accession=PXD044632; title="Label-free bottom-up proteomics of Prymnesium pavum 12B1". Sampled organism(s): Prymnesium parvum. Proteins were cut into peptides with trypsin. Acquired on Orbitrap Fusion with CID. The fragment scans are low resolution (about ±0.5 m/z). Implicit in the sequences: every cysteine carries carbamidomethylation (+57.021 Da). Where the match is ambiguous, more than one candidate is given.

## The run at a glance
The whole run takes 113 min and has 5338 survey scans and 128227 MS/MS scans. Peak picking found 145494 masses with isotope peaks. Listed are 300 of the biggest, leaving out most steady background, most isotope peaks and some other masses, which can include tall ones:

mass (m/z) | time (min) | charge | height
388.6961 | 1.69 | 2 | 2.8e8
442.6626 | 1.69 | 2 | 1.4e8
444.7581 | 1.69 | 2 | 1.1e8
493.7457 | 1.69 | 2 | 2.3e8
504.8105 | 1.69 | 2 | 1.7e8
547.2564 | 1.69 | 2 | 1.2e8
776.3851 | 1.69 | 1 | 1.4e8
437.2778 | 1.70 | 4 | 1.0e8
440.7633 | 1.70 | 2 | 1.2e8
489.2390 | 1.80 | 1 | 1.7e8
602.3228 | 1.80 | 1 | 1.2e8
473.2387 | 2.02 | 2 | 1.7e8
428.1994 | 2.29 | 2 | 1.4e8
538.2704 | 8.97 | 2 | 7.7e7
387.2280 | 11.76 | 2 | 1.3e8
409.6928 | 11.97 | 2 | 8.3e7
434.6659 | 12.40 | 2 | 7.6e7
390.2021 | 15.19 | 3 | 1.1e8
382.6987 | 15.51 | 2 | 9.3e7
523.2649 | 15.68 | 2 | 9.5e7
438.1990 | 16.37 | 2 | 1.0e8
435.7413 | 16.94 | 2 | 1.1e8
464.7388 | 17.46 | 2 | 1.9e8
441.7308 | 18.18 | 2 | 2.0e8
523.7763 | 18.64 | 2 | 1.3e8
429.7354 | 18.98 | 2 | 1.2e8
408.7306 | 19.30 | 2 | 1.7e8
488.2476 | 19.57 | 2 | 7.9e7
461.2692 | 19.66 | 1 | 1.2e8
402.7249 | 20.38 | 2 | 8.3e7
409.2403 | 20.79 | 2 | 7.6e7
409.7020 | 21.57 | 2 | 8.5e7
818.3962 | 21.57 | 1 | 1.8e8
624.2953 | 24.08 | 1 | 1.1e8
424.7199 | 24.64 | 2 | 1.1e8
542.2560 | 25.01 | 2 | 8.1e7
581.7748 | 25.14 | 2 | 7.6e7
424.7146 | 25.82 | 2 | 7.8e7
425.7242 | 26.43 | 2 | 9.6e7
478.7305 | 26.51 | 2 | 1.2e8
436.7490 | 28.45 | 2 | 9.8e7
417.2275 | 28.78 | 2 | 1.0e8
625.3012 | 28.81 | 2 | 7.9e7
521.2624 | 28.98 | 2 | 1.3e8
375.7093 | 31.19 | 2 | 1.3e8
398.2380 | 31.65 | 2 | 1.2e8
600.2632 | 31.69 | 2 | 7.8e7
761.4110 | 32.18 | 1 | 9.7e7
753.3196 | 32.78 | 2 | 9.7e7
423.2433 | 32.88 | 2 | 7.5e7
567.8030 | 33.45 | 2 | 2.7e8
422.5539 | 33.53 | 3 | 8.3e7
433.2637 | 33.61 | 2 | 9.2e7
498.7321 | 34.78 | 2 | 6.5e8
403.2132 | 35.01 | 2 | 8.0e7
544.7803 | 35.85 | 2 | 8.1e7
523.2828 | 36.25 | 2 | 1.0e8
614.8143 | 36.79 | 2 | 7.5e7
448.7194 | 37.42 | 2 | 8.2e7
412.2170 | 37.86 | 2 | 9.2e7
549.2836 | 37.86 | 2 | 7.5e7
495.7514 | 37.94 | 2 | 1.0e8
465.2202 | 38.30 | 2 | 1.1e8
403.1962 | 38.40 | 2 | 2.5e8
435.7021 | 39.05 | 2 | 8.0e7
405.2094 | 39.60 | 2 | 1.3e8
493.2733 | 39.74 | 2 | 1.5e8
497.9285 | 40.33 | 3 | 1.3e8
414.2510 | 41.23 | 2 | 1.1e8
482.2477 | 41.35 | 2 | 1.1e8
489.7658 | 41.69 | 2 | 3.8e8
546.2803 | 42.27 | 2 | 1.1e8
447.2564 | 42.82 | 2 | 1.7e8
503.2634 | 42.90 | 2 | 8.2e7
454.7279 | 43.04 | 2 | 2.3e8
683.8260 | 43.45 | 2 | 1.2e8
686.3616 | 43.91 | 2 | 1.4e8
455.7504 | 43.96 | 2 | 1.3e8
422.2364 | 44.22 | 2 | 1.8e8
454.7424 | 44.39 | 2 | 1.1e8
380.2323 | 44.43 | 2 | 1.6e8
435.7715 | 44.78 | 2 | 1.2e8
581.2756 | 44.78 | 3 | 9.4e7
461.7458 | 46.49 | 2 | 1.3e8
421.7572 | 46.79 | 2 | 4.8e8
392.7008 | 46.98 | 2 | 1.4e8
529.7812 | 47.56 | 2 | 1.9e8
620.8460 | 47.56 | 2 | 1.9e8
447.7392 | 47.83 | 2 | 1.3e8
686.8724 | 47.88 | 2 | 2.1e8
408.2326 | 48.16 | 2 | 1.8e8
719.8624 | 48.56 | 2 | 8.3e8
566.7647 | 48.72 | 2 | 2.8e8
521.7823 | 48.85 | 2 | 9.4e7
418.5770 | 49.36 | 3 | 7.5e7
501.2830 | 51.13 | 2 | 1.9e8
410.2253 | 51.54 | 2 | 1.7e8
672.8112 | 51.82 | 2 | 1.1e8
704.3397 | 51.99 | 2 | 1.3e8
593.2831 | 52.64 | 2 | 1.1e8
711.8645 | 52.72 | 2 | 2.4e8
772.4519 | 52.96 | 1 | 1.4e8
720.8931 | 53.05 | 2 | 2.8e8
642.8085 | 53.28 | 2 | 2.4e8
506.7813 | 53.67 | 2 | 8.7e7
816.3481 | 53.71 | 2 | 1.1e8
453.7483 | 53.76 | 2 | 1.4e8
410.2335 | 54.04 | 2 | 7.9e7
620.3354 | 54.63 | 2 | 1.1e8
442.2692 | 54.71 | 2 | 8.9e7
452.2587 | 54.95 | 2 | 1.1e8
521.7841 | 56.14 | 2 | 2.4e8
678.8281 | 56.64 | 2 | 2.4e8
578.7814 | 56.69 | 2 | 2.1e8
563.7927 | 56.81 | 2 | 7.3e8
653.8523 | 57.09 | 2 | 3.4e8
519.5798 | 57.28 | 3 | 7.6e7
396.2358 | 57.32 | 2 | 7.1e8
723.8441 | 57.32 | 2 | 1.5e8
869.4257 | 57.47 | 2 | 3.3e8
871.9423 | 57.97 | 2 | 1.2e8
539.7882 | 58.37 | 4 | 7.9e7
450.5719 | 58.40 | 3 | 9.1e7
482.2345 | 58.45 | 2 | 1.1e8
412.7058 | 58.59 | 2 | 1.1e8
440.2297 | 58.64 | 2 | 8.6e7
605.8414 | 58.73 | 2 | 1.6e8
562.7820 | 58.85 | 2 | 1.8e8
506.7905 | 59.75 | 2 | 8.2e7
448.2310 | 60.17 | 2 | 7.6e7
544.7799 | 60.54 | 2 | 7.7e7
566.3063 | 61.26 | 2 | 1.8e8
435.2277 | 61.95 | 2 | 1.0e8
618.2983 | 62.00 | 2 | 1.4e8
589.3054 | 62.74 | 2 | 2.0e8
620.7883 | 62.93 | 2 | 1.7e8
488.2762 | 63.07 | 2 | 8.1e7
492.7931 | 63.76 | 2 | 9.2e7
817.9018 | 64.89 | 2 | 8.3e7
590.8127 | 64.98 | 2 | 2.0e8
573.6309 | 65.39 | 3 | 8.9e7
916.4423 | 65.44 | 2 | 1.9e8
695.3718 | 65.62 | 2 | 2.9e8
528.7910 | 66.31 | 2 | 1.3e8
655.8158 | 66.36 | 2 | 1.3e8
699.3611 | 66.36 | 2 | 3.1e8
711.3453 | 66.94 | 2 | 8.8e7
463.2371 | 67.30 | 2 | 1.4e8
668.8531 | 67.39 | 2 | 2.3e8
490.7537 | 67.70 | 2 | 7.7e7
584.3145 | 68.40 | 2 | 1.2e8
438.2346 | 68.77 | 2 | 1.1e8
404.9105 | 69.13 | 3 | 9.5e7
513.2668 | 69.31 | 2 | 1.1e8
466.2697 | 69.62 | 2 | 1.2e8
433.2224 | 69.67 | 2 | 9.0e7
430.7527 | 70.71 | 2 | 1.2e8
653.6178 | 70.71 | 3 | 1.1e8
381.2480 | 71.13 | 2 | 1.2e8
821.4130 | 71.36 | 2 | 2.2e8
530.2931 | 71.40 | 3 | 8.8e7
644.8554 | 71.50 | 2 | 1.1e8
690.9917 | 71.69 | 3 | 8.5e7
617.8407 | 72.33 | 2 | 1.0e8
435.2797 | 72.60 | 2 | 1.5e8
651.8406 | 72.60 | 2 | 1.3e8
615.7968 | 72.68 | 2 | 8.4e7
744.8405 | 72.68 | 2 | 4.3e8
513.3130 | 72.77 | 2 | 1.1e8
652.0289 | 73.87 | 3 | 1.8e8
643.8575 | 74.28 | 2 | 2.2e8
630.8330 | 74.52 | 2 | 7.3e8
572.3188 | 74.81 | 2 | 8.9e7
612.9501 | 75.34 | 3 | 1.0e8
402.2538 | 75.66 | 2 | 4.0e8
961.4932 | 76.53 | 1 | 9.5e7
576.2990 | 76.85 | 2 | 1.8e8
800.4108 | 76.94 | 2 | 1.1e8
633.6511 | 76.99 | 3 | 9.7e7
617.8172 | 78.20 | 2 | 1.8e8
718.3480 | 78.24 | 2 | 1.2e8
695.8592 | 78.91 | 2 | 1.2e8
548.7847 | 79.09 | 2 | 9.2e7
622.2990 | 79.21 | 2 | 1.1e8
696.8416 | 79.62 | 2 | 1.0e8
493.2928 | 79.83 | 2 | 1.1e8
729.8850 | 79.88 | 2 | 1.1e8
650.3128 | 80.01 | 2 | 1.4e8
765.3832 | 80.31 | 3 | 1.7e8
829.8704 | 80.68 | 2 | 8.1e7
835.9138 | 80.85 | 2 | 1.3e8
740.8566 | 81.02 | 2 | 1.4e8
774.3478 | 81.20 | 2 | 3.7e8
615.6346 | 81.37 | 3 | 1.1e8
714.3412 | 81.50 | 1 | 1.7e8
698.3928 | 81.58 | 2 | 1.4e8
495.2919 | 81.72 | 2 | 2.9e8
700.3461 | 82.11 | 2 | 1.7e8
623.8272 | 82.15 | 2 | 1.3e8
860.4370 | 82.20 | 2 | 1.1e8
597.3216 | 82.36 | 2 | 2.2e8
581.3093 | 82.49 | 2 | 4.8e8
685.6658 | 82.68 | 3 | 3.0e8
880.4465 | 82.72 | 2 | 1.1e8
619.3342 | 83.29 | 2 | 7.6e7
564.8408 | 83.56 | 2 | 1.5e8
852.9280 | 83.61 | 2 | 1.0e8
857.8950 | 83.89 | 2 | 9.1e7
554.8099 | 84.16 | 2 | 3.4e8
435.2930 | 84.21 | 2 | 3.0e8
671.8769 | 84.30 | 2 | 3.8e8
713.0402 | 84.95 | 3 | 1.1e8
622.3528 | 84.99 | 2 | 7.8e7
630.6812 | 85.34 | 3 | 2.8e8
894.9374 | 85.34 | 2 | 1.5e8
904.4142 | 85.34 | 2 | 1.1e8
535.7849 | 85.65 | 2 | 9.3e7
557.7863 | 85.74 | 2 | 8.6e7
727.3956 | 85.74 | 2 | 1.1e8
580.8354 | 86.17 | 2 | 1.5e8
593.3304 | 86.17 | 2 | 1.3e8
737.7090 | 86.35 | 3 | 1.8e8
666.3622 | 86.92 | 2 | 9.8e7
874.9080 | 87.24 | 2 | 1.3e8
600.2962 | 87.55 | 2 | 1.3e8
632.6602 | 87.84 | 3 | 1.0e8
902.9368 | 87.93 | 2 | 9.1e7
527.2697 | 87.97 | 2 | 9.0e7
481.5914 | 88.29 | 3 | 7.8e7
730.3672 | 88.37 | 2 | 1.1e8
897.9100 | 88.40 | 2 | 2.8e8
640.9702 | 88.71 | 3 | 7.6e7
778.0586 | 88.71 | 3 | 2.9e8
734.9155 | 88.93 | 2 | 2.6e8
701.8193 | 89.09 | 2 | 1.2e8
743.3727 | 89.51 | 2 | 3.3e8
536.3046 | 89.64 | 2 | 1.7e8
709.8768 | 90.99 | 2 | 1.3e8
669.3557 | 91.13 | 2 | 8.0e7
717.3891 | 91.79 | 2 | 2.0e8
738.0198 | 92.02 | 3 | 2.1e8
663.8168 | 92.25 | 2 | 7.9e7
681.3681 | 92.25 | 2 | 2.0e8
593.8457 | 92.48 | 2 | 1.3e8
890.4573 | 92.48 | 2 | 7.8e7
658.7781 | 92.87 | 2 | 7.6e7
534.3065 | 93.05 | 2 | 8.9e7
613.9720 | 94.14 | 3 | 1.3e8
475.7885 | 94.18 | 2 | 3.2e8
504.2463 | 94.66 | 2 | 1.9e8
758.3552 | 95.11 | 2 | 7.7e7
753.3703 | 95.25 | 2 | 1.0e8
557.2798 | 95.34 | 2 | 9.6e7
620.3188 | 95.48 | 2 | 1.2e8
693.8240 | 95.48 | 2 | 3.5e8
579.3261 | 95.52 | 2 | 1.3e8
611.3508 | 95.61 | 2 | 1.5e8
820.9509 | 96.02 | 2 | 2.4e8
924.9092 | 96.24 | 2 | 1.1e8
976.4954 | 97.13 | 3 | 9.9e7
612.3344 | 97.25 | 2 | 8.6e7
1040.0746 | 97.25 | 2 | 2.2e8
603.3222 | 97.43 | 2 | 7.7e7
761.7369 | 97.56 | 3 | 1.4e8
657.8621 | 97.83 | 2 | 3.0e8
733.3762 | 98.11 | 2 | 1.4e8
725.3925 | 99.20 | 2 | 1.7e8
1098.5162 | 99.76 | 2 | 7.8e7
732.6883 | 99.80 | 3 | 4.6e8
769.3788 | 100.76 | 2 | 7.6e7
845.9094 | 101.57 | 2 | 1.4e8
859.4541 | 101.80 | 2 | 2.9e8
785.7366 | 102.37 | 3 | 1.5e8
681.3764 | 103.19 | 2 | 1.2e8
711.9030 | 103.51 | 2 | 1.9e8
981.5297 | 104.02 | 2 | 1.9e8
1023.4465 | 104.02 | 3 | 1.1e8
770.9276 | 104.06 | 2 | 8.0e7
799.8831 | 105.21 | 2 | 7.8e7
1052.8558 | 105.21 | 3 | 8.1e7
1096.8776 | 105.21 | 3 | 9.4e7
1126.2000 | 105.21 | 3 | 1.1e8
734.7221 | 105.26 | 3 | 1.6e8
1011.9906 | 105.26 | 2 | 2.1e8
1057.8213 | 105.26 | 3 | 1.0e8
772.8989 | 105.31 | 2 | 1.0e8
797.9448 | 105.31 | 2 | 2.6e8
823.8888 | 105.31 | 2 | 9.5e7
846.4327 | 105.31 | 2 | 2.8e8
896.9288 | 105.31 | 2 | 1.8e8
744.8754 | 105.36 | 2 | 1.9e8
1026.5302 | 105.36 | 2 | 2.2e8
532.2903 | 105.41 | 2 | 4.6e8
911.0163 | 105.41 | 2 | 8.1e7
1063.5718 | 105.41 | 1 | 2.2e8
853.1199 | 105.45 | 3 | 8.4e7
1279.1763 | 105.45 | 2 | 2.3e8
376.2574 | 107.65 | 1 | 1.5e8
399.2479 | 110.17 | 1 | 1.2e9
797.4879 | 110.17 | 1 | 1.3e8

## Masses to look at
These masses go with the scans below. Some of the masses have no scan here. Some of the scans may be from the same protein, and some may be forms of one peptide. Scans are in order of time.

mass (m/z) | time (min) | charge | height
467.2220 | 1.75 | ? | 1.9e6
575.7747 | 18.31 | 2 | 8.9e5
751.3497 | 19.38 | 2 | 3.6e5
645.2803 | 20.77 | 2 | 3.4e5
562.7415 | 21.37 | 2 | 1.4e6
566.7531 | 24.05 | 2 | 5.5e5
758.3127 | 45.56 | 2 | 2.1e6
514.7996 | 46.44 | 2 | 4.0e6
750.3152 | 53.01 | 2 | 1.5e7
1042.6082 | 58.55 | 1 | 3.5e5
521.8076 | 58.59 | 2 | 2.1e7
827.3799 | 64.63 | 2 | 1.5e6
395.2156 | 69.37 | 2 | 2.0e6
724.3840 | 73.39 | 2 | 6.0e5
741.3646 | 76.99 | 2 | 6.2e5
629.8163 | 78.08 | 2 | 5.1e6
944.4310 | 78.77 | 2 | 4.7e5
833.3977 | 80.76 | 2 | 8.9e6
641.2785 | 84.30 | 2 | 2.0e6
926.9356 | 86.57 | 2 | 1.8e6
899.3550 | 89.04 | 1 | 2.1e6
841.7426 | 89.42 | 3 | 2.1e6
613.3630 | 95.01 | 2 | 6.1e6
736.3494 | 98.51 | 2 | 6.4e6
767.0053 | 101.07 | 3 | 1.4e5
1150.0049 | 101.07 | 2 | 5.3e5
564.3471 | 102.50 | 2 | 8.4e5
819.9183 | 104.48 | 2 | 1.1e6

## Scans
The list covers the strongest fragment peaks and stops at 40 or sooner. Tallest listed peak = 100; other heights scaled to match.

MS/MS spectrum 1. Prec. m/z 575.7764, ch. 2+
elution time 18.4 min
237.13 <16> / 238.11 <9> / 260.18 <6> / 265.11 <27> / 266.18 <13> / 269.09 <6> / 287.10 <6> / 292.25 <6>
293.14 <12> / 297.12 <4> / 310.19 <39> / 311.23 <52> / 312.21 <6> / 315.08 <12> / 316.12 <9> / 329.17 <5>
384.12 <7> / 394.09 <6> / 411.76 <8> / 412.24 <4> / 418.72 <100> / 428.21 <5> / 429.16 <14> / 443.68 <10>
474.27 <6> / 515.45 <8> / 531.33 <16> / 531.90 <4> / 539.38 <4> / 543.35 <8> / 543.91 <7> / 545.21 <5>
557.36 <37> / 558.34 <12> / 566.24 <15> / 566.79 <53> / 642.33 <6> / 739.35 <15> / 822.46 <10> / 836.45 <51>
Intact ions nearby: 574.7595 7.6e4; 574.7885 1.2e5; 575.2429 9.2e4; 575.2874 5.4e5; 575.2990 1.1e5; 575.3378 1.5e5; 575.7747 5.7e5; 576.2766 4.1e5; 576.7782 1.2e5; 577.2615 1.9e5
Fragment matches: y5 (545.21) | y6 (642.33) | y7 (739.35) | y8 (836.45) | y8²⁺ (418.72) | b4 (315.08) | b5 (412.24) | b4-H2O (297.12) | b5-H2O (394.09) | a5 (384.12) | precursor-H2O²⁺ (566.79)
Top hit: EGGAPPPPSGER
Confidence: likely
Source protein: Very-long-chain 3-oxoacyl-CoA synthase (AB1Y20_001326, A0AB34K800), if the peptide is right

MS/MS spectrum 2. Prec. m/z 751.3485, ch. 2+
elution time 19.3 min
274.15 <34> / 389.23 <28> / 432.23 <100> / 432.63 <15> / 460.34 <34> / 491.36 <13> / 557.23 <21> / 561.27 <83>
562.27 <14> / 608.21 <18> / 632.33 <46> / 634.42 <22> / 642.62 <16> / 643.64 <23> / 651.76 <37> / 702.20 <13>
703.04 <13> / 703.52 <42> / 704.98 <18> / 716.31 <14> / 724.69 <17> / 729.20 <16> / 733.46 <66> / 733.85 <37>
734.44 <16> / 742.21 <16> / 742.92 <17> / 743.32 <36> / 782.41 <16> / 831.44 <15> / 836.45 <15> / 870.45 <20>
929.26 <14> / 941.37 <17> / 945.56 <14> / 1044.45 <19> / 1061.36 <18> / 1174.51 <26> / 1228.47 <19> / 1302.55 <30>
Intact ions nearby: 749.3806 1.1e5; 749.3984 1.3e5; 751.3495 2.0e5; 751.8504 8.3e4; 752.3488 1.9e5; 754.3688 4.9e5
Fragment matches: y2 (274.15) | y3 (389.23) | y4 (460.34) | y5 (561.27) | y6 (632.33) | y7 (703.52) | y8 (831.44) | y9 (945.56) | y11 (1174.51) | y12 (1302.55) | y12²⁺ (651.76) | y13²⁺ (716.31) | b5 (557.23) | b8 (870.45) | b9 (941.37) | b12 (1228.47) | precursor-H2O²⁺ (742.21) | precursor-NH3²⁺ (743.32) | y5 isotope (562.27)
Top hit: AQQNDNQAATADVR
Confidence: confident
Source protein: PhoH-like protein (AB1Y20_015574, A0AB34K172)

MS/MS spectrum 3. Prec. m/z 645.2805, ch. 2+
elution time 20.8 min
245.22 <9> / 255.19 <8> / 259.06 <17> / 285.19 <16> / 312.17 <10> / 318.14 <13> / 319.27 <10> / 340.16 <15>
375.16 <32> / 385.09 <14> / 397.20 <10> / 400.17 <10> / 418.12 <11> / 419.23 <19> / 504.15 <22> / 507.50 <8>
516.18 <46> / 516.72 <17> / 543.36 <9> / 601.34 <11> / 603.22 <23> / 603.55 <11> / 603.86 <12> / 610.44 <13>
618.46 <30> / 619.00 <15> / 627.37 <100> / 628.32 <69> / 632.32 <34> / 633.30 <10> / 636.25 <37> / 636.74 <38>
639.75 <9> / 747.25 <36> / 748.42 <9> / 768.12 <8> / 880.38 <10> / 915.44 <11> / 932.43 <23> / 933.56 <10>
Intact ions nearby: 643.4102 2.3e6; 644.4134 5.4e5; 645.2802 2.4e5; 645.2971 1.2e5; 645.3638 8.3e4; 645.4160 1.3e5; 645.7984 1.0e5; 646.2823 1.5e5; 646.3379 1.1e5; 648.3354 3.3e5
Fragment matches: y3 (375.16) | y4 (504.15) | y6 (632.32) | y7 (747.25) | y9 (932.43) | y10²⁺ (516.18) | b2 (259.06) | b5 (543.36) | b9 (915.44) | b3-H2O (340.16) | b4-H2O (397.20) | precursor-H2O²⁺ (636.74) | y6 isotope (633.30) | y7 isotope (748.42) | y9 isotope (933.56)
Top hit: EEVGQDGAEAER
Confidence: confident
Source protein: Very-long-chain 3-oxoacyl-CoA synthase (AB1Y20_001326, A0AB34K800)

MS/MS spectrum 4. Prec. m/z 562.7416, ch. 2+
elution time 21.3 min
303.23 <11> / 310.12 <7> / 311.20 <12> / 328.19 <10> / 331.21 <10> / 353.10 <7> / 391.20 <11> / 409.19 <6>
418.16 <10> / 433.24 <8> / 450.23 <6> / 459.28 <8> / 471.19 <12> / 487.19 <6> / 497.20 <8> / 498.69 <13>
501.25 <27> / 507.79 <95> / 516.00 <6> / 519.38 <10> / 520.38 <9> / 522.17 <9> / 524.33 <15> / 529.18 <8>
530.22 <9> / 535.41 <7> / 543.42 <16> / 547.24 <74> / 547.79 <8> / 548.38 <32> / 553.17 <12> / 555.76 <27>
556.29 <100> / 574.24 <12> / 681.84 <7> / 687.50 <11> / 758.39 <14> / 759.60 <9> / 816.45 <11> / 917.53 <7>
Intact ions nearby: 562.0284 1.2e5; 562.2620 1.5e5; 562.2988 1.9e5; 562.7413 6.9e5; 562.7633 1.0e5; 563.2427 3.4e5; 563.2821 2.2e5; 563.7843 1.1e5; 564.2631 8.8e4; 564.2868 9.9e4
Fragment matches: none
Top hit: no peptide assigned

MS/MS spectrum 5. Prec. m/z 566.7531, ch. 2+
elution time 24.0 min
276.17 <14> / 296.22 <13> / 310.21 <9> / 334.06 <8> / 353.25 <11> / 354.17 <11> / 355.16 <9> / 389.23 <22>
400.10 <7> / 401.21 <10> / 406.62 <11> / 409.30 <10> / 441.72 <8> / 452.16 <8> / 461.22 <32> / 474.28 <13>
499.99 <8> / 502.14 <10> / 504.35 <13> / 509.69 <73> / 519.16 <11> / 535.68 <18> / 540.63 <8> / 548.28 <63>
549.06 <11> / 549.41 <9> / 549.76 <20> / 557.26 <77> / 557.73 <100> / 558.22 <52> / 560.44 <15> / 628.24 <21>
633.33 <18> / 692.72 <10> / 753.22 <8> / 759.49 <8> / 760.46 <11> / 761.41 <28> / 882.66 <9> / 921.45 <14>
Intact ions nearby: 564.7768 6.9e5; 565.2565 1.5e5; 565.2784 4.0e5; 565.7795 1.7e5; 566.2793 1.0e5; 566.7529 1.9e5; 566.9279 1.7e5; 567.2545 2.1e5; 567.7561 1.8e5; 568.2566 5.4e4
Fragment matches: y2 (276.17) | y3 (389.23) | y4 (504.35) | y5 (633.33) | y6 (761.41) | y7 (921.45) | y7²⁺ (461.22) | y8²⁺ (509.69) | y7-H2O²⁺ (452.16) | b3-H2O (354.17) | precursor-H2O²⁺ (557.73)
Top hit: NPCQEDITR
Confidence: confident
Source protein: Uncharacterized protein (AB1Y20_001193, A0AB34KBU5)

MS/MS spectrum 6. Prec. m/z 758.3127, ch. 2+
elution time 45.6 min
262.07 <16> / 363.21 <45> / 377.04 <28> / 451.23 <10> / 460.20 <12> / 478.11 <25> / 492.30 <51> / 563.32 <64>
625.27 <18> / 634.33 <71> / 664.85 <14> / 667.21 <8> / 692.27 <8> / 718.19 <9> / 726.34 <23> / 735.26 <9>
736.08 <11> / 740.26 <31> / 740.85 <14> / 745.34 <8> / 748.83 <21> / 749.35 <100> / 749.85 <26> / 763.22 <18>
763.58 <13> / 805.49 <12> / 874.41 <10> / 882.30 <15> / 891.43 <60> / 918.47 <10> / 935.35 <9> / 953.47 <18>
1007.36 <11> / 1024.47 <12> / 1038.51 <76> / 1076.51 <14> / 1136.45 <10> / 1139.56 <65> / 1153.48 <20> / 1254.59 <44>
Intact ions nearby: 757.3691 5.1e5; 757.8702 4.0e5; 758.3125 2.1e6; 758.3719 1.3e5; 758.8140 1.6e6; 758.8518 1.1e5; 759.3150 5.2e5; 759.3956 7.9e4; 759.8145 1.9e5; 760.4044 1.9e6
Fragment matches: y3 (363.21) | y4 (492.30) | y5 (563.32) | y6 (634.33) | y8 (891.43) | y9 (1038.51) | y10 (1139.56) | y11 (1254.59) | b2 (262.07) | b3 (377.04) | b4 (478.11) | b5 (625.27) | b7 (882.30) | b8 (953.47) | b9 (1024.47) | b10 (1153.48) | y7-H2O (745.34) | y8-NH3 (874.41) | b4-H2O (460.20) | b6-H2O (735.26) | b8-H2O (935.35) | b9-NH3 (1007.36) | b10-NH3 (1136.45) | precursor-H2O²⁺ (749.35)
Top hit: M[Oxidation]NDTFQEAAESEK
Confidence: confident
Source protein: Uncharacterized protein (AB1Y20_022712, A0AB34JH07)

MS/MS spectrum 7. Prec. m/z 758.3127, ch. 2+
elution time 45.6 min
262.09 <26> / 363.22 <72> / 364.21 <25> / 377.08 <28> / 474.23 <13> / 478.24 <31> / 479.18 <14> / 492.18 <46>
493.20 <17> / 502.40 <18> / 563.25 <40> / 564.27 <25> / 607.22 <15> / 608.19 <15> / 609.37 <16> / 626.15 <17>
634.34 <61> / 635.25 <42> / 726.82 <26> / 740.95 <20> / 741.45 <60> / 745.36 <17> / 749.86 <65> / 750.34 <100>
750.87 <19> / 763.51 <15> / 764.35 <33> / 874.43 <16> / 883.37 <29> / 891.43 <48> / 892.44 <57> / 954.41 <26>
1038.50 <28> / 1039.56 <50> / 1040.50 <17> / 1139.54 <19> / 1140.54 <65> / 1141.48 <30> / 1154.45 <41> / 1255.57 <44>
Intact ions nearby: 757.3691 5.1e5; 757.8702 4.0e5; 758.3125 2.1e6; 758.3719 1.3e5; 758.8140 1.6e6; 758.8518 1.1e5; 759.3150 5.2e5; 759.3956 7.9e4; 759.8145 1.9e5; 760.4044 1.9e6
The same precursor as scan 6 and at about the same time. Shared peaks include scan 6's b4, y3, y4, y5, y6, y8, y9 and y10.
Fragment matches: y3 (363.22) | y4 (492.18) | y5 (563.25) | y6 (634.34) | y7 (763.51) | y8 (891.43) | y9 (1038.50) | y10 (1139.54) | b2 (262.09) | b3 (377.08) | b4 (478.24) | y4-H2O (474.23) | y7-H2O (745.36) | y8-NH3 (874.43) | b5-H2O (607.22) | b5-NH3 (608.19) | y3 isotope (364.21) | y4 isotope (493.20)
Top hit: M[Oxidation]NDTFQEAAESEK
Confidence: confident
Source protein: Uncharacterized protein (AB1Y20_022712, A0AB34JH07)

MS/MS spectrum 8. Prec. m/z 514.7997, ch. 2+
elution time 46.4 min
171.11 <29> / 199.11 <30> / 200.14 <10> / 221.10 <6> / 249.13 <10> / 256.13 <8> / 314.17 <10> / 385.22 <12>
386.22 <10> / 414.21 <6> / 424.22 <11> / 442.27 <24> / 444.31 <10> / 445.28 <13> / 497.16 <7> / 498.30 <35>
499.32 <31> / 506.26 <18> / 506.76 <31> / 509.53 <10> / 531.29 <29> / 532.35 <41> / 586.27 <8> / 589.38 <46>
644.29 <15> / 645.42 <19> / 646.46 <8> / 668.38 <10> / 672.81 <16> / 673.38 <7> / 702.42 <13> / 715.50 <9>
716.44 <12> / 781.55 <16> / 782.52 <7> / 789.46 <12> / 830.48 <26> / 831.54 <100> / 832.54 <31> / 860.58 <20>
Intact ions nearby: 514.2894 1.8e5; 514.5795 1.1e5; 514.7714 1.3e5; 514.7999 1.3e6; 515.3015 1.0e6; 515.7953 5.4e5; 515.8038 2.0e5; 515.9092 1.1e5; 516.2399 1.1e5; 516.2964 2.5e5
Fragment matches: y4 (444.31) | y5 (531.29) | y6 (644.29) | y7 (715.50) | y8 (830.48) | b2 (199.11) | b3 (314.17) | b4 (385.22) | b5 (498.30) | a2 (171.11) | precursor-NH3²⁺ (506.76)
Top hit: VVDALSPTVK
Confidence: confident
Source protein: Alcohol dehydrogenase 4 (AB1Y20_022917, A0AB34JDT8)

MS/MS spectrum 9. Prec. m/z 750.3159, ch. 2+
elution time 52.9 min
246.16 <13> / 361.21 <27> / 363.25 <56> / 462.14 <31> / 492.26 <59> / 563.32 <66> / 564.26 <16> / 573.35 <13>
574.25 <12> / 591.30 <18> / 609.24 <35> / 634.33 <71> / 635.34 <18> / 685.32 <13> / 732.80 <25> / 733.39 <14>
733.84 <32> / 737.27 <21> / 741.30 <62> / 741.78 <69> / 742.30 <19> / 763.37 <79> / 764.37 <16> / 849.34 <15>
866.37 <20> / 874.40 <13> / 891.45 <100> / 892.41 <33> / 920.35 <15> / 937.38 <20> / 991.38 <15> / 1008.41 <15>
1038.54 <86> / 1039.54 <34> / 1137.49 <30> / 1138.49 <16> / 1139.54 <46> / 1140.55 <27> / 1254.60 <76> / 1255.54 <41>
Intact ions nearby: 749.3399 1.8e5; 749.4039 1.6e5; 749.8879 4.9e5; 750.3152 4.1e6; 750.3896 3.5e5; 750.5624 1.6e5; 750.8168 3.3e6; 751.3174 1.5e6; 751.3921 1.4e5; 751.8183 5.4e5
Against scan 6, this peptide measures about 15.99 Da lighter. Shared peaks include scan 6's y3, y4, y5, y6, y8, y9, y10 and y11. Shifted by that mass: that scan's b2 to 246.16, b3 to 361.21, b4 to 462.14, b5 to 609.24, b7 to 866.37.
Fragment matches: y3 (363.25) | y4 (492.26) | y5 (563.32) | y6 (634.33) | y7 (763.37) | y8 (891.45) | y9 (1038.54) | y10 (1139.54) | y11 (1254.60) | b2 (246.16) | b3 (361.21) | b4 (462.14) | b5 (609.24) | b6 (737.27) | b7 (866.37) | b8 (937.38) | b9 (1008.41) | b10 (1137.49) | y8-NH3 (874.40) | b5-H2O (591.30) | b7-NH3 (849.34) | b8-NH3 (920.35) | b9-NH3 (991.38) | precursor-H2O²⁺ (741.78) | y5 isotope (564.26) | y6 isotope (635.34) | y7 isotope (764.37) | y8 isotope (892.41) | y9 isotope (1039.54) | b10 isotope (1138.49) | y10 isotope (1140.55) | y11 isotope (1255.54)
Top hit: MNDTFQEAAESEK
Confidence: confident
Source protein: Uncharacterized protein (AB1Y20_022712, A0AB34JH07)

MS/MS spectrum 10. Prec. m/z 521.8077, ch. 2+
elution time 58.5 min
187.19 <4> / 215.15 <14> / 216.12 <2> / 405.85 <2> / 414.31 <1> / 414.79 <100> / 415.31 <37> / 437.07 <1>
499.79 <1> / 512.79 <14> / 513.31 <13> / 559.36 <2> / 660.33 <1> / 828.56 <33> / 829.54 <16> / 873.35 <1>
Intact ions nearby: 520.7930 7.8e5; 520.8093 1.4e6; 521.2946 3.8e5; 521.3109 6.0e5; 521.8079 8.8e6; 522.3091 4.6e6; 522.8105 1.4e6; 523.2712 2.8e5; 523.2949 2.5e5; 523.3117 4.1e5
Fragment matches: y8 (828.56) | y8²⁺ (414.79) | b2 (215.15) | a2 (187.19) | precursor-H2O²⁺ (512.79) | y8 isotope (829.54)
Top hit: LTPATGELLK
Confidence: probable
Source protein: Uncharacterized protein (AB1Y20_022712, A0AB34JH07)

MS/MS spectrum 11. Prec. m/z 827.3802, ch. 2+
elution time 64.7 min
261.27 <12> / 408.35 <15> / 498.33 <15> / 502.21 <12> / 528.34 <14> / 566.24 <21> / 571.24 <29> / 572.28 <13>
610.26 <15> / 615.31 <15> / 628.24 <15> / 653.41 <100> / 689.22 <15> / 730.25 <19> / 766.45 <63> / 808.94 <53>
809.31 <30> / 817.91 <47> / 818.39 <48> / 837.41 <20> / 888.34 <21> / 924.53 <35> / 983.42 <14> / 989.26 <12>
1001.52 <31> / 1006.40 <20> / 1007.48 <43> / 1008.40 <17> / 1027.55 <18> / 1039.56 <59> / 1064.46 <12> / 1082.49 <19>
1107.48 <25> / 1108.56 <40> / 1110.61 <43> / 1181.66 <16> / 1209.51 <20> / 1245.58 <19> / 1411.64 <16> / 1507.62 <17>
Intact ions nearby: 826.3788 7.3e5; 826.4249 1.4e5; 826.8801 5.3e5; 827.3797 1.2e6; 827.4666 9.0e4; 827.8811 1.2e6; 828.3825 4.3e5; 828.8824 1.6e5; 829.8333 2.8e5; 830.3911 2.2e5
Fragment matches: y5 (566.24) | y6 (653.41) | y7 (766.45) | y8 (837.41) | y9 (924.53) | y10 (1039.56) | y11 (1110.61) | y12 (1181.66) | y14 (1411.64) | b6 (615.31) | b7 (730.25) | b9 (888.34) | b10 (1001.52) | b15 (1507.62) | b10-H2O (983.42) | precursor-H2O²⁺ (818.39)
Top hit: LEDDAADSAISQAGYK
Confidence: confident
Source protein: DUF1995 domain-containing protein (AB1Y20_000590, A0AB34K5A6)

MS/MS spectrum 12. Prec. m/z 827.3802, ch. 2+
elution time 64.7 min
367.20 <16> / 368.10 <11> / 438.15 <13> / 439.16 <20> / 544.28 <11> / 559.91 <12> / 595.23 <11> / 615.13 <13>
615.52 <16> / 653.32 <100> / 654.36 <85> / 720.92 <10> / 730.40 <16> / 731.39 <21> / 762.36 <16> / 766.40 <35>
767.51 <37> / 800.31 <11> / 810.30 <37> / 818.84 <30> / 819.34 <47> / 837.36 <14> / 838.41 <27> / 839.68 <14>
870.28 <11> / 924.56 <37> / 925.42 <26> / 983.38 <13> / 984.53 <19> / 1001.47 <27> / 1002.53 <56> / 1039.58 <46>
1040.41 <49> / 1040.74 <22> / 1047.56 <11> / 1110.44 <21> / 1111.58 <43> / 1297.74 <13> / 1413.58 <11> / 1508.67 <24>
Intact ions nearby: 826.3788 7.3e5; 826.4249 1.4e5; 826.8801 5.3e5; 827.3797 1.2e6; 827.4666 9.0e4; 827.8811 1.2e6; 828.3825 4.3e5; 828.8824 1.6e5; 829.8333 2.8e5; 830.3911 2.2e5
Same precursor as scan 11 and at about the same time. Shared peaks include scan 11's b7, b10, y6, y7, y8, y9, y10 and y11.
Fragment matches: y3 (367.20) | y4 (438.15) | y6 (653.32) | y7 (766.40) | y8 (837.36) | y9 (924.56) | y10 (1039.58) | y11 (1110.44) | b5 (544.28) | b7 (730.40) | b10 (1001.47) | b9-H2O (870.28) | b10-H2O (983.38) | precursor-H2O²⁺ (818.84) | precursor-NH3²⁺ (819.34) | y9 isotope (925.42)
Top hit: LEDDAADSAISQAGYK
Confidence: confident
Source protein: DUF1995 domain-containing protein (AB1Y20_000590, A0AB34K5A6)

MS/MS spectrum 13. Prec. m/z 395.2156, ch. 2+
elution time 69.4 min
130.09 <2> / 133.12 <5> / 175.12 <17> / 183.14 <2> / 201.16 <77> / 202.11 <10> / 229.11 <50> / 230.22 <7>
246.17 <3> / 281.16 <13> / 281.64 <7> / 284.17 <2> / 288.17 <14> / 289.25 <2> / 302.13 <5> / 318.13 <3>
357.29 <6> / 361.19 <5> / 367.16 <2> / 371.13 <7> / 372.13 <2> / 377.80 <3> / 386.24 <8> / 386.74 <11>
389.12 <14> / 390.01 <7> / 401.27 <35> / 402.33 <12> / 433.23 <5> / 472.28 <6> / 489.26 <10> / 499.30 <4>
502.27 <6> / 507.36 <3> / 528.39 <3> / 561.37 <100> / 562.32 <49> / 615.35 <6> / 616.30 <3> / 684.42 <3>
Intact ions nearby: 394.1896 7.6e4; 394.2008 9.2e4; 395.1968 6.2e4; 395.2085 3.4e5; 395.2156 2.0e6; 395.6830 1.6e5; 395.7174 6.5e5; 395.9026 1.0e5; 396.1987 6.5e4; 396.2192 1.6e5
Fragment matches: y1 (175.12) | y2 (288.17) | y3 (401.27) | y4 (472.28) | b3 (318.13) | b4 (389.12) | b5 (502.27) | b6 (615.35) | b4-H2O (371.13) | precursor-H2O²⁺ (386.24) | y3 isotope (402.33)
Top hit: [Acetyl]-MSGALLR
Confidence: confident
Source protein: persulfide dioxygenase (AB1Y20_010836, A0AB34ITX4)

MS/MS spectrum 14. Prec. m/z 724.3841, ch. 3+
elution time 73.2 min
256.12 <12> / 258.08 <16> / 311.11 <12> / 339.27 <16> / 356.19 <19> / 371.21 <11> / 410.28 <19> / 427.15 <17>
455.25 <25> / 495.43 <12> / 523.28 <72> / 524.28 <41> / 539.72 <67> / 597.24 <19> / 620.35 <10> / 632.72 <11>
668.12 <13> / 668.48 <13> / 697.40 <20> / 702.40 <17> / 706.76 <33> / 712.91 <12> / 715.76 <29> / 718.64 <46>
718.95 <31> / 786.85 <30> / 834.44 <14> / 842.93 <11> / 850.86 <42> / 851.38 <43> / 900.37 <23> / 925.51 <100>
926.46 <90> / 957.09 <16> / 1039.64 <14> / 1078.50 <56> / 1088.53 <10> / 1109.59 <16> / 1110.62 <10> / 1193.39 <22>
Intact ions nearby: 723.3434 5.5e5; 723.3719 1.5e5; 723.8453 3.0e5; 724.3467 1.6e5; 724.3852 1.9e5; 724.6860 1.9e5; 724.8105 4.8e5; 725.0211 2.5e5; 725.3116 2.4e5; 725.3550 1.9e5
Fragment matches: none
Top hit: none found

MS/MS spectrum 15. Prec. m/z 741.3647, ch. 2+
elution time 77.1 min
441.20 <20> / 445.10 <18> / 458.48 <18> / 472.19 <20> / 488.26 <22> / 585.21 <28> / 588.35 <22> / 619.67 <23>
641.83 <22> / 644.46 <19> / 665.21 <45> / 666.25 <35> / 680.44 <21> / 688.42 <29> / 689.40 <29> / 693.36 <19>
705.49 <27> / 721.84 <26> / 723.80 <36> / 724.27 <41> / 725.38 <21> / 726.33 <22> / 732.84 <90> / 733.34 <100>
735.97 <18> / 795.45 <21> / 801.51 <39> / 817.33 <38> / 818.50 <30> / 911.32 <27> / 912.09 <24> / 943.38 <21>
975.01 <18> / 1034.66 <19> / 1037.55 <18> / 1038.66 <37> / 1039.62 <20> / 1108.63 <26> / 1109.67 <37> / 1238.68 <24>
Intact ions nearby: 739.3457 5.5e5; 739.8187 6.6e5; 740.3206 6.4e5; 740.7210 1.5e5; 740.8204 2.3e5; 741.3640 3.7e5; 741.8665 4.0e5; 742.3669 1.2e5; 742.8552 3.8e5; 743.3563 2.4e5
Fragment matches: y4 (488.26) | y6 (688.42) | y7 (817.33) | y9 (1037.55) | y10 (1108.63) | b4 (445.10) | b6 (665.21) | b10 (1109.67) | precursor-H2O²⁺ (732.84) | precursor-NH3²⁺ (733.34)
Top hit: LMEAGYETVDVVR
Confidence: confident
Source protein: Rhodanese domain-containing protein (AB1Y20_006729, A0AB34IZP0)

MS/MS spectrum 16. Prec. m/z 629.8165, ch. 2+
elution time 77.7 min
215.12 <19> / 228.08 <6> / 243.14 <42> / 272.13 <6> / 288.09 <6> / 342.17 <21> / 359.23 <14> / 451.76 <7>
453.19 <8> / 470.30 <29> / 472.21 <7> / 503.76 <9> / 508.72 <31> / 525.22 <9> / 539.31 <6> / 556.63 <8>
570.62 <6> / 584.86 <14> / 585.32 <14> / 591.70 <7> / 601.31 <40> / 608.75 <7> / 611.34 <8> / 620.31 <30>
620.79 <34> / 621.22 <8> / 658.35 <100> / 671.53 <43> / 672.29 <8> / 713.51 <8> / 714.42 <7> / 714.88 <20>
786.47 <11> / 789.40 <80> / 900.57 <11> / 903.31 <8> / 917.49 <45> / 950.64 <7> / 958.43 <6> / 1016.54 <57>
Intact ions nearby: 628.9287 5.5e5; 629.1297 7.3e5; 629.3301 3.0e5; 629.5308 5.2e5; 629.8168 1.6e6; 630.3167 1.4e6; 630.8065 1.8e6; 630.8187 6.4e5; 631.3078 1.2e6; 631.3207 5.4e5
Fragment matches: y6 (658.35) | y7 (789.40) | y8 (917.49) | y9 (1016.54) | y9²⁺ (508.72) | b2 (243.14) | b3 (342.17) | b4 (470.30) | b5 (601.31) | y5-H2O²⁺ (272.13) | b4-NH3 (453.19) | a2 (215.12) | precursor-H2O²⁺ (620.79)
Top hit: LEVQMPDDLAK
Confidence: probable
Source protein: Uncharacterized protein (AB1Y20_022712, A0AB34JH07)

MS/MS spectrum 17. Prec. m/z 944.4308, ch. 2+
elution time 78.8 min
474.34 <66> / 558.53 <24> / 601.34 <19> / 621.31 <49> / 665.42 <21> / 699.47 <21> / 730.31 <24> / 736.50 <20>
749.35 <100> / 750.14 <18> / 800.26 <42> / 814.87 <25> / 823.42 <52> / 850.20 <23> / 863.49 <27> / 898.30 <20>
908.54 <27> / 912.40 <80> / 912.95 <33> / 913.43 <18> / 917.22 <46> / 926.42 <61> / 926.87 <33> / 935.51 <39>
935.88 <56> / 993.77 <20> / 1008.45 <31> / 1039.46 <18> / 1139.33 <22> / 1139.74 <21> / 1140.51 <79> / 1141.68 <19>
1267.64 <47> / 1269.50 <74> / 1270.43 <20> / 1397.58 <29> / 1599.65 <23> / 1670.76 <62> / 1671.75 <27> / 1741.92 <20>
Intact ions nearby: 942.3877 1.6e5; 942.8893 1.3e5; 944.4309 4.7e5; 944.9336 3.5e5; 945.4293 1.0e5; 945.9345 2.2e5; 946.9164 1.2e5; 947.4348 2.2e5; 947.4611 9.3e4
Fragment matches: y5 (474.34) | y6 (621.31) | y7 (749.35) | y10 (1140.51) | y11 (1269.50) | y12 (1397.58) | y12²⁺ (699.47) | y14²⁺ (823.42) | b10 (1267.64) | b13 (1599.65) | b14 (1670.76) | b15 (1741.92) | b5-H2O (601.34) | b6-H2O (730.31) | b8-H2O (1008.45) | precursor-H2O²⁺ (935.88) | y10 isotope (1141.68) | y11 isotope (1270.43) | b14 isotope (1671.75)
Top hit: LETFQEM[Oxidation]MLQM[Oxidation]NAAAK
Confidence: likely
Other possibilities: LETFQEMM[Oxidation]LQM[Oxidation]NAAAK, unlikely
Source protein: Uncharacterized protein (AB1Y20_002822, A0AB34JBV4)

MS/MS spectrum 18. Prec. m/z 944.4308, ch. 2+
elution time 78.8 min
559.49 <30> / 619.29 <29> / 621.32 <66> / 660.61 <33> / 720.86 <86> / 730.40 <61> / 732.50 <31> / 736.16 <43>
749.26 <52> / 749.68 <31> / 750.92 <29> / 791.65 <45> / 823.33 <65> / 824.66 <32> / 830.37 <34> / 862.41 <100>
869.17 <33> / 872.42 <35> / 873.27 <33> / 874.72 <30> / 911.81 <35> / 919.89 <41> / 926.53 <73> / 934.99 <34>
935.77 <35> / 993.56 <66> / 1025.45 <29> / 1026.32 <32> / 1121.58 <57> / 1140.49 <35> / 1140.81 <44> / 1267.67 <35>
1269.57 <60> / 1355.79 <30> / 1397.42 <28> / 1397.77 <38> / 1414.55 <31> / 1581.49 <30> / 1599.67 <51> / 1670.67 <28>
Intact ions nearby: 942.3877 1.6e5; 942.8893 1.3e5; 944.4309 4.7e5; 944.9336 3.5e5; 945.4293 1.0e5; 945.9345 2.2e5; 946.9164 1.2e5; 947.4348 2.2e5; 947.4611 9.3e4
Fragment matches: y6 (621.32) | y7 (749.26) | y8 (862.41) | y9 (993.56) | y10 (1140.81) | y11 (1269.57) | y12 (1397.77) | y14²⁺ (823.33) | b5 (619.29) | b8 (1026.32) | b10 (1267.67) | b11 (1414.55) | b13 (1599.67) | b14 (1670.67) | b6-H2O (730.40) | b13-H2O (1581.49) | precursor-H2O²⁺ (935.77)
Top hit: LETFQEM[Oxidation]MLQM[Oxidation]NAAAK
Confidence: probable
Other possibilities: LETFQEMM[Oxidation]LQM[Oxidation]NAAAK, unlikely
Source protein: Uncharacterized protein (AB1Y20_002822, A0AB34JBV4)

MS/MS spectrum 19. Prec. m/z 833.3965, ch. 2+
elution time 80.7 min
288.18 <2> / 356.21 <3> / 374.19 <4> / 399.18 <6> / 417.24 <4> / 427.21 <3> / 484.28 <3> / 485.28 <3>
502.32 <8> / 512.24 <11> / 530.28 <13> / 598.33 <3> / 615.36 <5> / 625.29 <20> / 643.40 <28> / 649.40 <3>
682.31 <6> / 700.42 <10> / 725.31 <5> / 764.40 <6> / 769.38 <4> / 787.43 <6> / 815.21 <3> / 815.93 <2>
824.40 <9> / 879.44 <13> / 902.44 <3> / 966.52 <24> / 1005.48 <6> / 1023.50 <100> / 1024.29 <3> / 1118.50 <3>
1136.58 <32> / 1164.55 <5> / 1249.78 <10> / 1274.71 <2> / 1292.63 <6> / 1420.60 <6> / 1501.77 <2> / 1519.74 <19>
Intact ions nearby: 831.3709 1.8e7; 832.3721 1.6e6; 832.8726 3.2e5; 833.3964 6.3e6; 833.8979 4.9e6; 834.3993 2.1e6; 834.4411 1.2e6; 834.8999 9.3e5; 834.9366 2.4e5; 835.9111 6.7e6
Fragment matches: y3 (374.19) | y5 (649.40) | y6 (764.40) | y7 (879.44) | y8 (966.52) | y9 (1023.50) | y10 (1136.58) | y11 (1249.78) | y13²⁺ (725.31) | b3 (288.18) | b4 (417.24) | b5 (530.28) | b6 (643.40) | b7 (700.42) | b8 (787.43) | b9 (902.44) | b11 (1164.55) | b12 (1292.63) | b13 (1420.60) | b14 (1519.74) | y3-H2O (356.21) | y4-H2O (484.28) | y4-NH3 (485.28) | y9-H2O (1005.48) | y10-H2O (1118.50) | b4-H2O (399.18) | b5-H2O (512.24) | b7-H2O (682.31) | b8-H2O (769.38) | b12-H2O (1274.71) | b14-H2O (1501.77) | a6 (615.36) | b6-H2O or y11²⁺ (625.29) | precursor-H2O²⁺ (824.40)
Top hit: SEAELLGSDDFQQVK
Confidence: confident
Source protein: Uncharacterized protein (AB1Y20_002822, A0AB34JBV4)

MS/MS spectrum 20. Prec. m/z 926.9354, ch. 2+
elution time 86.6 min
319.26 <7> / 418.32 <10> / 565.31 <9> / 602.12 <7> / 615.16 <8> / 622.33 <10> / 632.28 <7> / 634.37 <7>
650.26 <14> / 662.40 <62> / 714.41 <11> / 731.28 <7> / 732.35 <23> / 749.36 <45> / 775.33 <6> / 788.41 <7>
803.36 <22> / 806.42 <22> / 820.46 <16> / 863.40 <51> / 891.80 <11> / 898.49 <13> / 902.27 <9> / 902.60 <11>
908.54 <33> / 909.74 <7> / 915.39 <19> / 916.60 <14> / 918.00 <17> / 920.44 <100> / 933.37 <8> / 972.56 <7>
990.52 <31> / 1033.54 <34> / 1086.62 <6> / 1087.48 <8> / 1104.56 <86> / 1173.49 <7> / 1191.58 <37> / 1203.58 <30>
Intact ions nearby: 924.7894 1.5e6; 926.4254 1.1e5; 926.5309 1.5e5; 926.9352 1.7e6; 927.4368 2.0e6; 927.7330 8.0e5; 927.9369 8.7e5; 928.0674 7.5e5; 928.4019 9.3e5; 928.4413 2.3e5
Fragment matches: y3 (319.26) | y5 (565.31) | y6 (662.40) | y8 (806.42) | y9 (863.40) | y10 (920.44) | y11 (1033.54) | y12 (1104.56) | y13 (1203.58) | y18²⁺ (898.49) | b6 (650.26) | b8 (820.46) | b9 (933.37) | b10 (990.52) | b13 (1191.58) | y8-H2O (788.41) | b6-H2O (632.28) | b8-NH3 (803.36) | b9-H2O (915.39) | b10-H2O (972.56) | b13-H2O (1173.49) | a6 (622.33) | b7-NH3 or y7-NH3 (732.35) | y7 or b7 (749.36) | b12-NH3 or y12-NH3 (1087.48) | precursor-H2O²⁺ (918.00)
Top hit: GNYDSIVALGGGSPMDTAK
Confidence: confident
Source protein: Alcohol dehydrogenase 4 (AB1Y20_022917, A0AB34JDT8)

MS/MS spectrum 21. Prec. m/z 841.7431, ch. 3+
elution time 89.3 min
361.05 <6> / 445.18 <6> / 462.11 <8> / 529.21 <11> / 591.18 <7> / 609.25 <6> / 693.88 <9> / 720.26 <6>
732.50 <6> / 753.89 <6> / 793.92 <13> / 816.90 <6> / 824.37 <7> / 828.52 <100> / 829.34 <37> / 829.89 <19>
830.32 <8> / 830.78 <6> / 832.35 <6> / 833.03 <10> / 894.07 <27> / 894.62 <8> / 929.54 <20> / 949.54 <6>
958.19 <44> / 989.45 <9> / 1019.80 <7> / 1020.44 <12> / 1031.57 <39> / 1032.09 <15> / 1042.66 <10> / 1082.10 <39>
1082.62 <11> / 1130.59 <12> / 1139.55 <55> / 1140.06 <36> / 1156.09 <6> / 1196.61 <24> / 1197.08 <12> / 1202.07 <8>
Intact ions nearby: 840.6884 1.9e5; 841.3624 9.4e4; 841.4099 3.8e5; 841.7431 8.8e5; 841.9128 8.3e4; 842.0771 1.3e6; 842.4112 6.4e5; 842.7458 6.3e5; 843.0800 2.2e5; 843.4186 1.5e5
Compared with scan 9, this peptide measures about 1023.59 Da heavier. The peaks in common include scan 9's b3, b4 and b5.
Fragment matches: y8 (828.52) | y9 (929.54) | y10 (1042.66) | y13²⁺ (693.88) | y15²⁺ (793.92) | y16²⁺ (829.89) | y17²⁺ (894.07) | y18²⁺ (958.19) | y19²⁺ (1031.57) | y20²⁺ (1082.10) | y21²⁺ (1139.55) | y22²⁺ (1196.61) | b3 (361.05) | b4 (462.11) | b5 (609.25) | y21-H2O²⁺ (1130.59) | b4-NH3 (445.18) | b5-H2O (591.18) | b6-NH3 (720.26) | b13-H2O²⁺ (732.50) | y8 isotope (829.34)
Top hit: MNDTFQEAAESEKLTPATGELLK
Confidence: confident
Source protein: Uncharacterized protein (AB1Y20_022712, A0AB34JH07)

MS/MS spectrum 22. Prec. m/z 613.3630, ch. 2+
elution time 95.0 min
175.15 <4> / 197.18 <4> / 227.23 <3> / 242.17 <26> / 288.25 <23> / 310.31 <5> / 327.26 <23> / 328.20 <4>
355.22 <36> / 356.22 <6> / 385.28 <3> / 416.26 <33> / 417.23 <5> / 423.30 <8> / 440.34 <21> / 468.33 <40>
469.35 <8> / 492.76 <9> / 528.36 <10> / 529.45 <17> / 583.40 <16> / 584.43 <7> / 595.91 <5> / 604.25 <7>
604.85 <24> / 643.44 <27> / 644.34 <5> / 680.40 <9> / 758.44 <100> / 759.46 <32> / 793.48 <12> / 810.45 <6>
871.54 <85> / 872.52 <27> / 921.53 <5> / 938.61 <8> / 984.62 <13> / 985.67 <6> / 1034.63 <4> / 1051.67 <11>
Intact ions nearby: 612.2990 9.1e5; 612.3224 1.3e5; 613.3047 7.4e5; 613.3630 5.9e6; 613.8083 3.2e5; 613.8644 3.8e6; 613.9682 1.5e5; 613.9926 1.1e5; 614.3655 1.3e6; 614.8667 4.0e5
Fragment matches: y1 (175.15) | y2 (288.25) | y3 (416.26) | y4 (529.45) | y5 (643.44) | y6 (758.44) | y7 (871.54) | y8 (984.62) | y8²⁺ (492.76) | y9²⁺ (528.36) | b3 (242.17) | b4 (355.22) | b5 (468.33) | b6 (583.40) | b8 (810.45) | b9 (938.61) | b10 (1051.67) | b7-NH3 (680.40) | b8-NH3 (793.48) | b9-NH3 (921.53) | b10-NH3 (1034.63) | a4 (327.26) | a5 (440.34) | b4 isotope (356.22) | y3 isotope (417.23) | b5 isotope (469.35) | b6 isotope (584.43) | y5 isotope (644.34) | y6 isotope (759.46) | y7 isotope (872.52) | y8 isotope (985.67)
Top hit: LGALLDNLQLR
Confidence: confident
Source protein: Alcohol dehydrogenase 4 (AB1Y20_022917, A0AB34JDT8)

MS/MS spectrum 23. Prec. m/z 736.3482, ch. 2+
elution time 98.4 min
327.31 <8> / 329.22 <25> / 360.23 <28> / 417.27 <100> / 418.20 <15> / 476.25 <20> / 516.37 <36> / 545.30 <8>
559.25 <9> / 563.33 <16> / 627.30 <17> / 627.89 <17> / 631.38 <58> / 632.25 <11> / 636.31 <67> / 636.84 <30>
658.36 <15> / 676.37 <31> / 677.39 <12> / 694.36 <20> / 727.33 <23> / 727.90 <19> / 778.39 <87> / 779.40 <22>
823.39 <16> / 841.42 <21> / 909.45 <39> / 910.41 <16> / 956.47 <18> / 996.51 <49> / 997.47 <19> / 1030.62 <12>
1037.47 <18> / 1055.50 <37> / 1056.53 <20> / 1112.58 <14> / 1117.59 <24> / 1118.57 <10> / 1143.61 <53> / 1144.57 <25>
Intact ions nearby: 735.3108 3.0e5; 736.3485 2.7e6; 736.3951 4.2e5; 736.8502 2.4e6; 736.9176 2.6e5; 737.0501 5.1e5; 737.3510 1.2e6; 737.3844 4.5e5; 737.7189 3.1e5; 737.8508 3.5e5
Fragment matches: y3 (360.23) | y4 (417.27) | y5 (516.37) | y6 (631.38) | y7 (778.39) | y8 (909.45) | y9 (996.51) | y10 (1143.61) | y11²⁺ (636.31) | b3 (329.22) | b4 (476.25) | b5 (563.33) | b6 (694.36) | b7 (841.42) | b8 (956.47) | b9 (1055.50) | b10 (1112.58) | b5-H2O (545.30) | b6-H2O (676.37) | b7-H2O (823.39) | b9-H2O (1037.47) | precursor-H2O²⁺ (727.33) | y4 isotope (418.20) | y6 isotope (632.25) | b6-H2O isotope (677.39) | y7 isotope (779.40) | y8 isotope (910.41) | y9 isotope (997.47) | b9 isotope (1056.53) | y10 isotope (1144.57)
Top hit: SIQFSMFDVGGQR
Confidence: confident
Source protein: Uncharacterized protein (AB1Y20_022712, A0AB34JH07)

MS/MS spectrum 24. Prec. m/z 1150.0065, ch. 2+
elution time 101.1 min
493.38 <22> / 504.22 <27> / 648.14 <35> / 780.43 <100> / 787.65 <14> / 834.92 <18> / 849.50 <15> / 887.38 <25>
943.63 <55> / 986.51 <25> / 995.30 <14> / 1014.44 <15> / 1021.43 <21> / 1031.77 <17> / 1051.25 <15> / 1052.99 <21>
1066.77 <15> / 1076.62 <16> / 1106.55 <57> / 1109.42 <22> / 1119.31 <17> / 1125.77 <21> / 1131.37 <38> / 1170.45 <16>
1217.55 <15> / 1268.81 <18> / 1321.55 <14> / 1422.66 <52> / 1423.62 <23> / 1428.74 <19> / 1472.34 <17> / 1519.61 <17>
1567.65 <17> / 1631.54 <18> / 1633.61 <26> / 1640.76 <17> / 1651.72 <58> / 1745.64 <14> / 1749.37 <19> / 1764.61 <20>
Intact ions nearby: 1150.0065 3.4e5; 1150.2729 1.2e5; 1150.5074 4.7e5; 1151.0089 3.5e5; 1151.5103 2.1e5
Fragment matches: y4 (504.22) | y6 (780.43) | y7 (943.63) | y8 (1106.55) | y11 (1422.66) | y13 (1651.72) | b5 (648.14) | b12 (1519.61) | y9-NH3 (1217.55) | y11 isotope (1423.62)
Top hit: NEYQLNDSTQYYFEDITR
Confidence: probable
Source protein: Uncharacterized protein (AB1Y20_022712, A0AB34JH07)

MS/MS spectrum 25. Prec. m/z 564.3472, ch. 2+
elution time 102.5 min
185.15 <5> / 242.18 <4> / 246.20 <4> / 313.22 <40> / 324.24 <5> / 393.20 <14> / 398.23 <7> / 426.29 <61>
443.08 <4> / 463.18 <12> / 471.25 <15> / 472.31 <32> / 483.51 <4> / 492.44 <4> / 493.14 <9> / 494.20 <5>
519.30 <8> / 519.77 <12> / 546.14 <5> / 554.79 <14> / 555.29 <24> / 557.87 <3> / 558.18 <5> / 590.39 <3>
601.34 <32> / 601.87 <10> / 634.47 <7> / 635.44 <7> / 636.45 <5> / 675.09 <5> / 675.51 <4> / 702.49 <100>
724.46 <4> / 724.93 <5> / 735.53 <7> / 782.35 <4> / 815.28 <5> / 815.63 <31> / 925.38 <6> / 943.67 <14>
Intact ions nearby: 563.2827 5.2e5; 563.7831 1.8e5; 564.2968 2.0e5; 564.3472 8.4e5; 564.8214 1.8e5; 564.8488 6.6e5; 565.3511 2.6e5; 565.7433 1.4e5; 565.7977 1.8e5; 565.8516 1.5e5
Fragment matches: y2 (246.20) | y3 (393.20) | y4 (492.44) | y6 (702.49) | y7 (815.63) | y8 (943.67) | y8²⁺ (472.31) | b2 (185.15) | b3 (313.22) | b4 (426.29) | b6 (636.45) | b7 (735.53) | a4 (398.23) | precursor-H2O²⁺ (555.29)
Top hit: ALQLPIVFAR
Confidence: confident
Source protein: Phosphoribosyltransferase domain-containing protein (AB1Y20_000772, A0AB34KA28)

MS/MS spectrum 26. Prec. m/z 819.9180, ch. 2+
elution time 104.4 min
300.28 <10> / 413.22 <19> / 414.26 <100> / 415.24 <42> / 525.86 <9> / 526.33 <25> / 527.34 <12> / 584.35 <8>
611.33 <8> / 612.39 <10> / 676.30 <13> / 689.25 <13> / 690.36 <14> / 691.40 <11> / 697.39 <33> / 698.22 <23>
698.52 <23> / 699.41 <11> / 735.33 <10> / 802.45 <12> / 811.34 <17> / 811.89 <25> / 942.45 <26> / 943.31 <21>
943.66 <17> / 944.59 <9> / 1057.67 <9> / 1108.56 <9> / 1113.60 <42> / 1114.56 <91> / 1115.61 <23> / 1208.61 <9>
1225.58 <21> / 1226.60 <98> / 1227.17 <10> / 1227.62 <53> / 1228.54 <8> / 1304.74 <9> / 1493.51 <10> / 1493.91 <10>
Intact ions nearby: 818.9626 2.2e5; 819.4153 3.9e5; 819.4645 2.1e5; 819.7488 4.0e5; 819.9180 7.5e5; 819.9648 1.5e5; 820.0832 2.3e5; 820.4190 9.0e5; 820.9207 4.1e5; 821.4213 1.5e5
Fragment matches: y4 (414.26) | y6 (697.39) | y10 (1113.60) | y11 (1226.60) | y13²⁺ (735.33) | b4 (413.22) | b5 (526.33) | b9 (942.45) | b11 (1225.58) | y11-H2O (1208.61) | b3 or y3-NH3 (300.28) | precursor-NH3²⁺ (811.89) | b5 isotope (527.34)
Top hit: AVELLGDDEPWPGLK
Confidence: confident
Source protein: DUF1995 domain-containing protein (AB1Y20_000590, A0AB34K5A6)

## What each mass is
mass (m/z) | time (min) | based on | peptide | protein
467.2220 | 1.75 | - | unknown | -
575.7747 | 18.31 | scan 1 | EGGAPPPPSGER (uncertain) | Very-long-chain 3-oxoacyl-CoA synthase (A0AB34K800), if the peptide is right
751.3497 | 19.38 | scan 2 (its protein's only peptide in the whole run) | AQQNDNQAATADVR | PhoH-like protein (A0AB34K172) (rests on one peptide)
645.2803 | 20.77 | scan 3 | EEVGQDGAEAER | Very-long-chain 3-oxoacyl-CoA synthase (A0AB34K800)
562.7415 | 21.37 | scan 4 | unknown | -
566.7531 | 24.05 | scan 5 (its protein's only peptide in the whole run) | NPCQEDITR | Uncharacterized protein (A0AB34KBU5) (rests on one peptide)
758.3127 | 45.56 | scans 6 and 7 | M[Oxidation]NDTFQEAAESEK | Uncharacterized protein (A0AB34JH07)
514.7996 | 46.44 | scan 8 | VVDALSPTVK | Alcohol dehydrogenase 4 (A0AB34JDT8)
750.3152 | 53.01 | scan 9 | MNDTFQEAAESEK | Uncharacterized protein (A0AB34JH07)
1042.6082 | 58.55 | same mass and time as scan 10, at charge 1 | LTPATGELLK | Uncharacterized protein (A0AB34JH07)
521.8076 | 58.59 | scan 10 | LTPATGELLK | Uncharacterized protein (A0AB34JH07)
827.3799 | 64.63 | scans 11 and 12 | LEDDAADSAISQAGYK | DUF1995 domain-containing protein (A0AB34K5A6)
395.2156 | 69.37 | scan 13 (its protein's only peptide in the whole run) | [Acetyl]-MSGALLR | persulfide dioxygenase (A0AB34ITX4) (rests on one peptide)
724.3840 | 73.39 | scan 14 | unknown | -
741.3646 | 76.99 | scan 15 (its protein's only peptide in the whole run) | LMEAGYETVDVVR | Rhodanese domain-containing protein (A0AB34IZP0) (rests on one peptide)
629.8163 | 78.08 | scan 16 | LEVQMPDDLAK | Uncharacterized protein (A0AB34JH07)
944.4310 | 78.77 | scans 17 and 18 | LETFQEM[Oxidation]MLQM[Oxidation]NAAAK (site uncertain) | Uncharacterized protein (A0AB34JBV4)
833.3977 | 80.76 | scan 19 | SEAELLGSDDFQQVK | Uncharacterized protein (A0AB34JBV4)
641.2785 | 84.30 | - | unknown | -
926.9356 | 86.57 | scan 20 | GNYDSIVALGGGSPMDTAK | Alcohol dehydrogenase 4 (A0AB34JDT8)
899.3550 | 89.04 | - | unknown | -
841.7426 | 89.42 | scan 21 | MNDTFQEAAESEKLTPATGELLK | Uncharacterized protein (A0AB34JH07)
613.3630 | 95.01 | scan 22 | LGALLDNLQLR | Alcohol dehydrogenase 4 (A0AB34JDT8)
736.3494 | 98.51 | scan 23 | SIQFSMFDVGGQR | Uncharacterized protein (A0AB34JH07)
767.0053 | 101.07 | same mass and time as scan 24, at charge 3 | NEYQLNDSTQYYFEDITR | Uncharacterized protein (A0AB34JH07)
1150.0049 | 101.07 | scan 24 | NEYQLNDSTQYYFEDITR | Uncharacterized protein (A0AB34JH07)
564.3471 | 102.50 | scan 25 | ALQLPIVFAR | Phosphoribosyltransferase domain-containing protein (A0AB34KA28)
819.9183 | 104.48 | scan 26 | AVELLGDDEPWPGLK | DUF1995 domain-containing protein (A0AB34K5A6)

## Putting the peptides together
- Scans 6, 7, 9, 10, 16, 21, 23 and 24: 6 peptides of Uncharacterized protein (AB1Y20_022712, A0AB34JH07). These scans cover residues 100-133, 149-166 and 198-210 of its 357 residues.
- Scans 8, 20 and 22: 3 peptides of Alcohol dehydrogenase 4 (AB1Y20_022917, A0AB34JDT8). These scans cover residues 20-30, 51-60 and 87-105 of its 395 residues.
- Scans 11, 12 and 26: 2 peptides of DUF1995 domain-containing protein (AB1Y20_000590, A0AB34K5A6). These scans cover residues 147-161 and 320-335 of its 355 residues.
- Scans 17, 18 and 19: 2 peptides of Uncharacterized protein (AB1Y20_002822, A0AB34JBV4). These scans cover residues 139-153 and 212-227 of its 258 residues.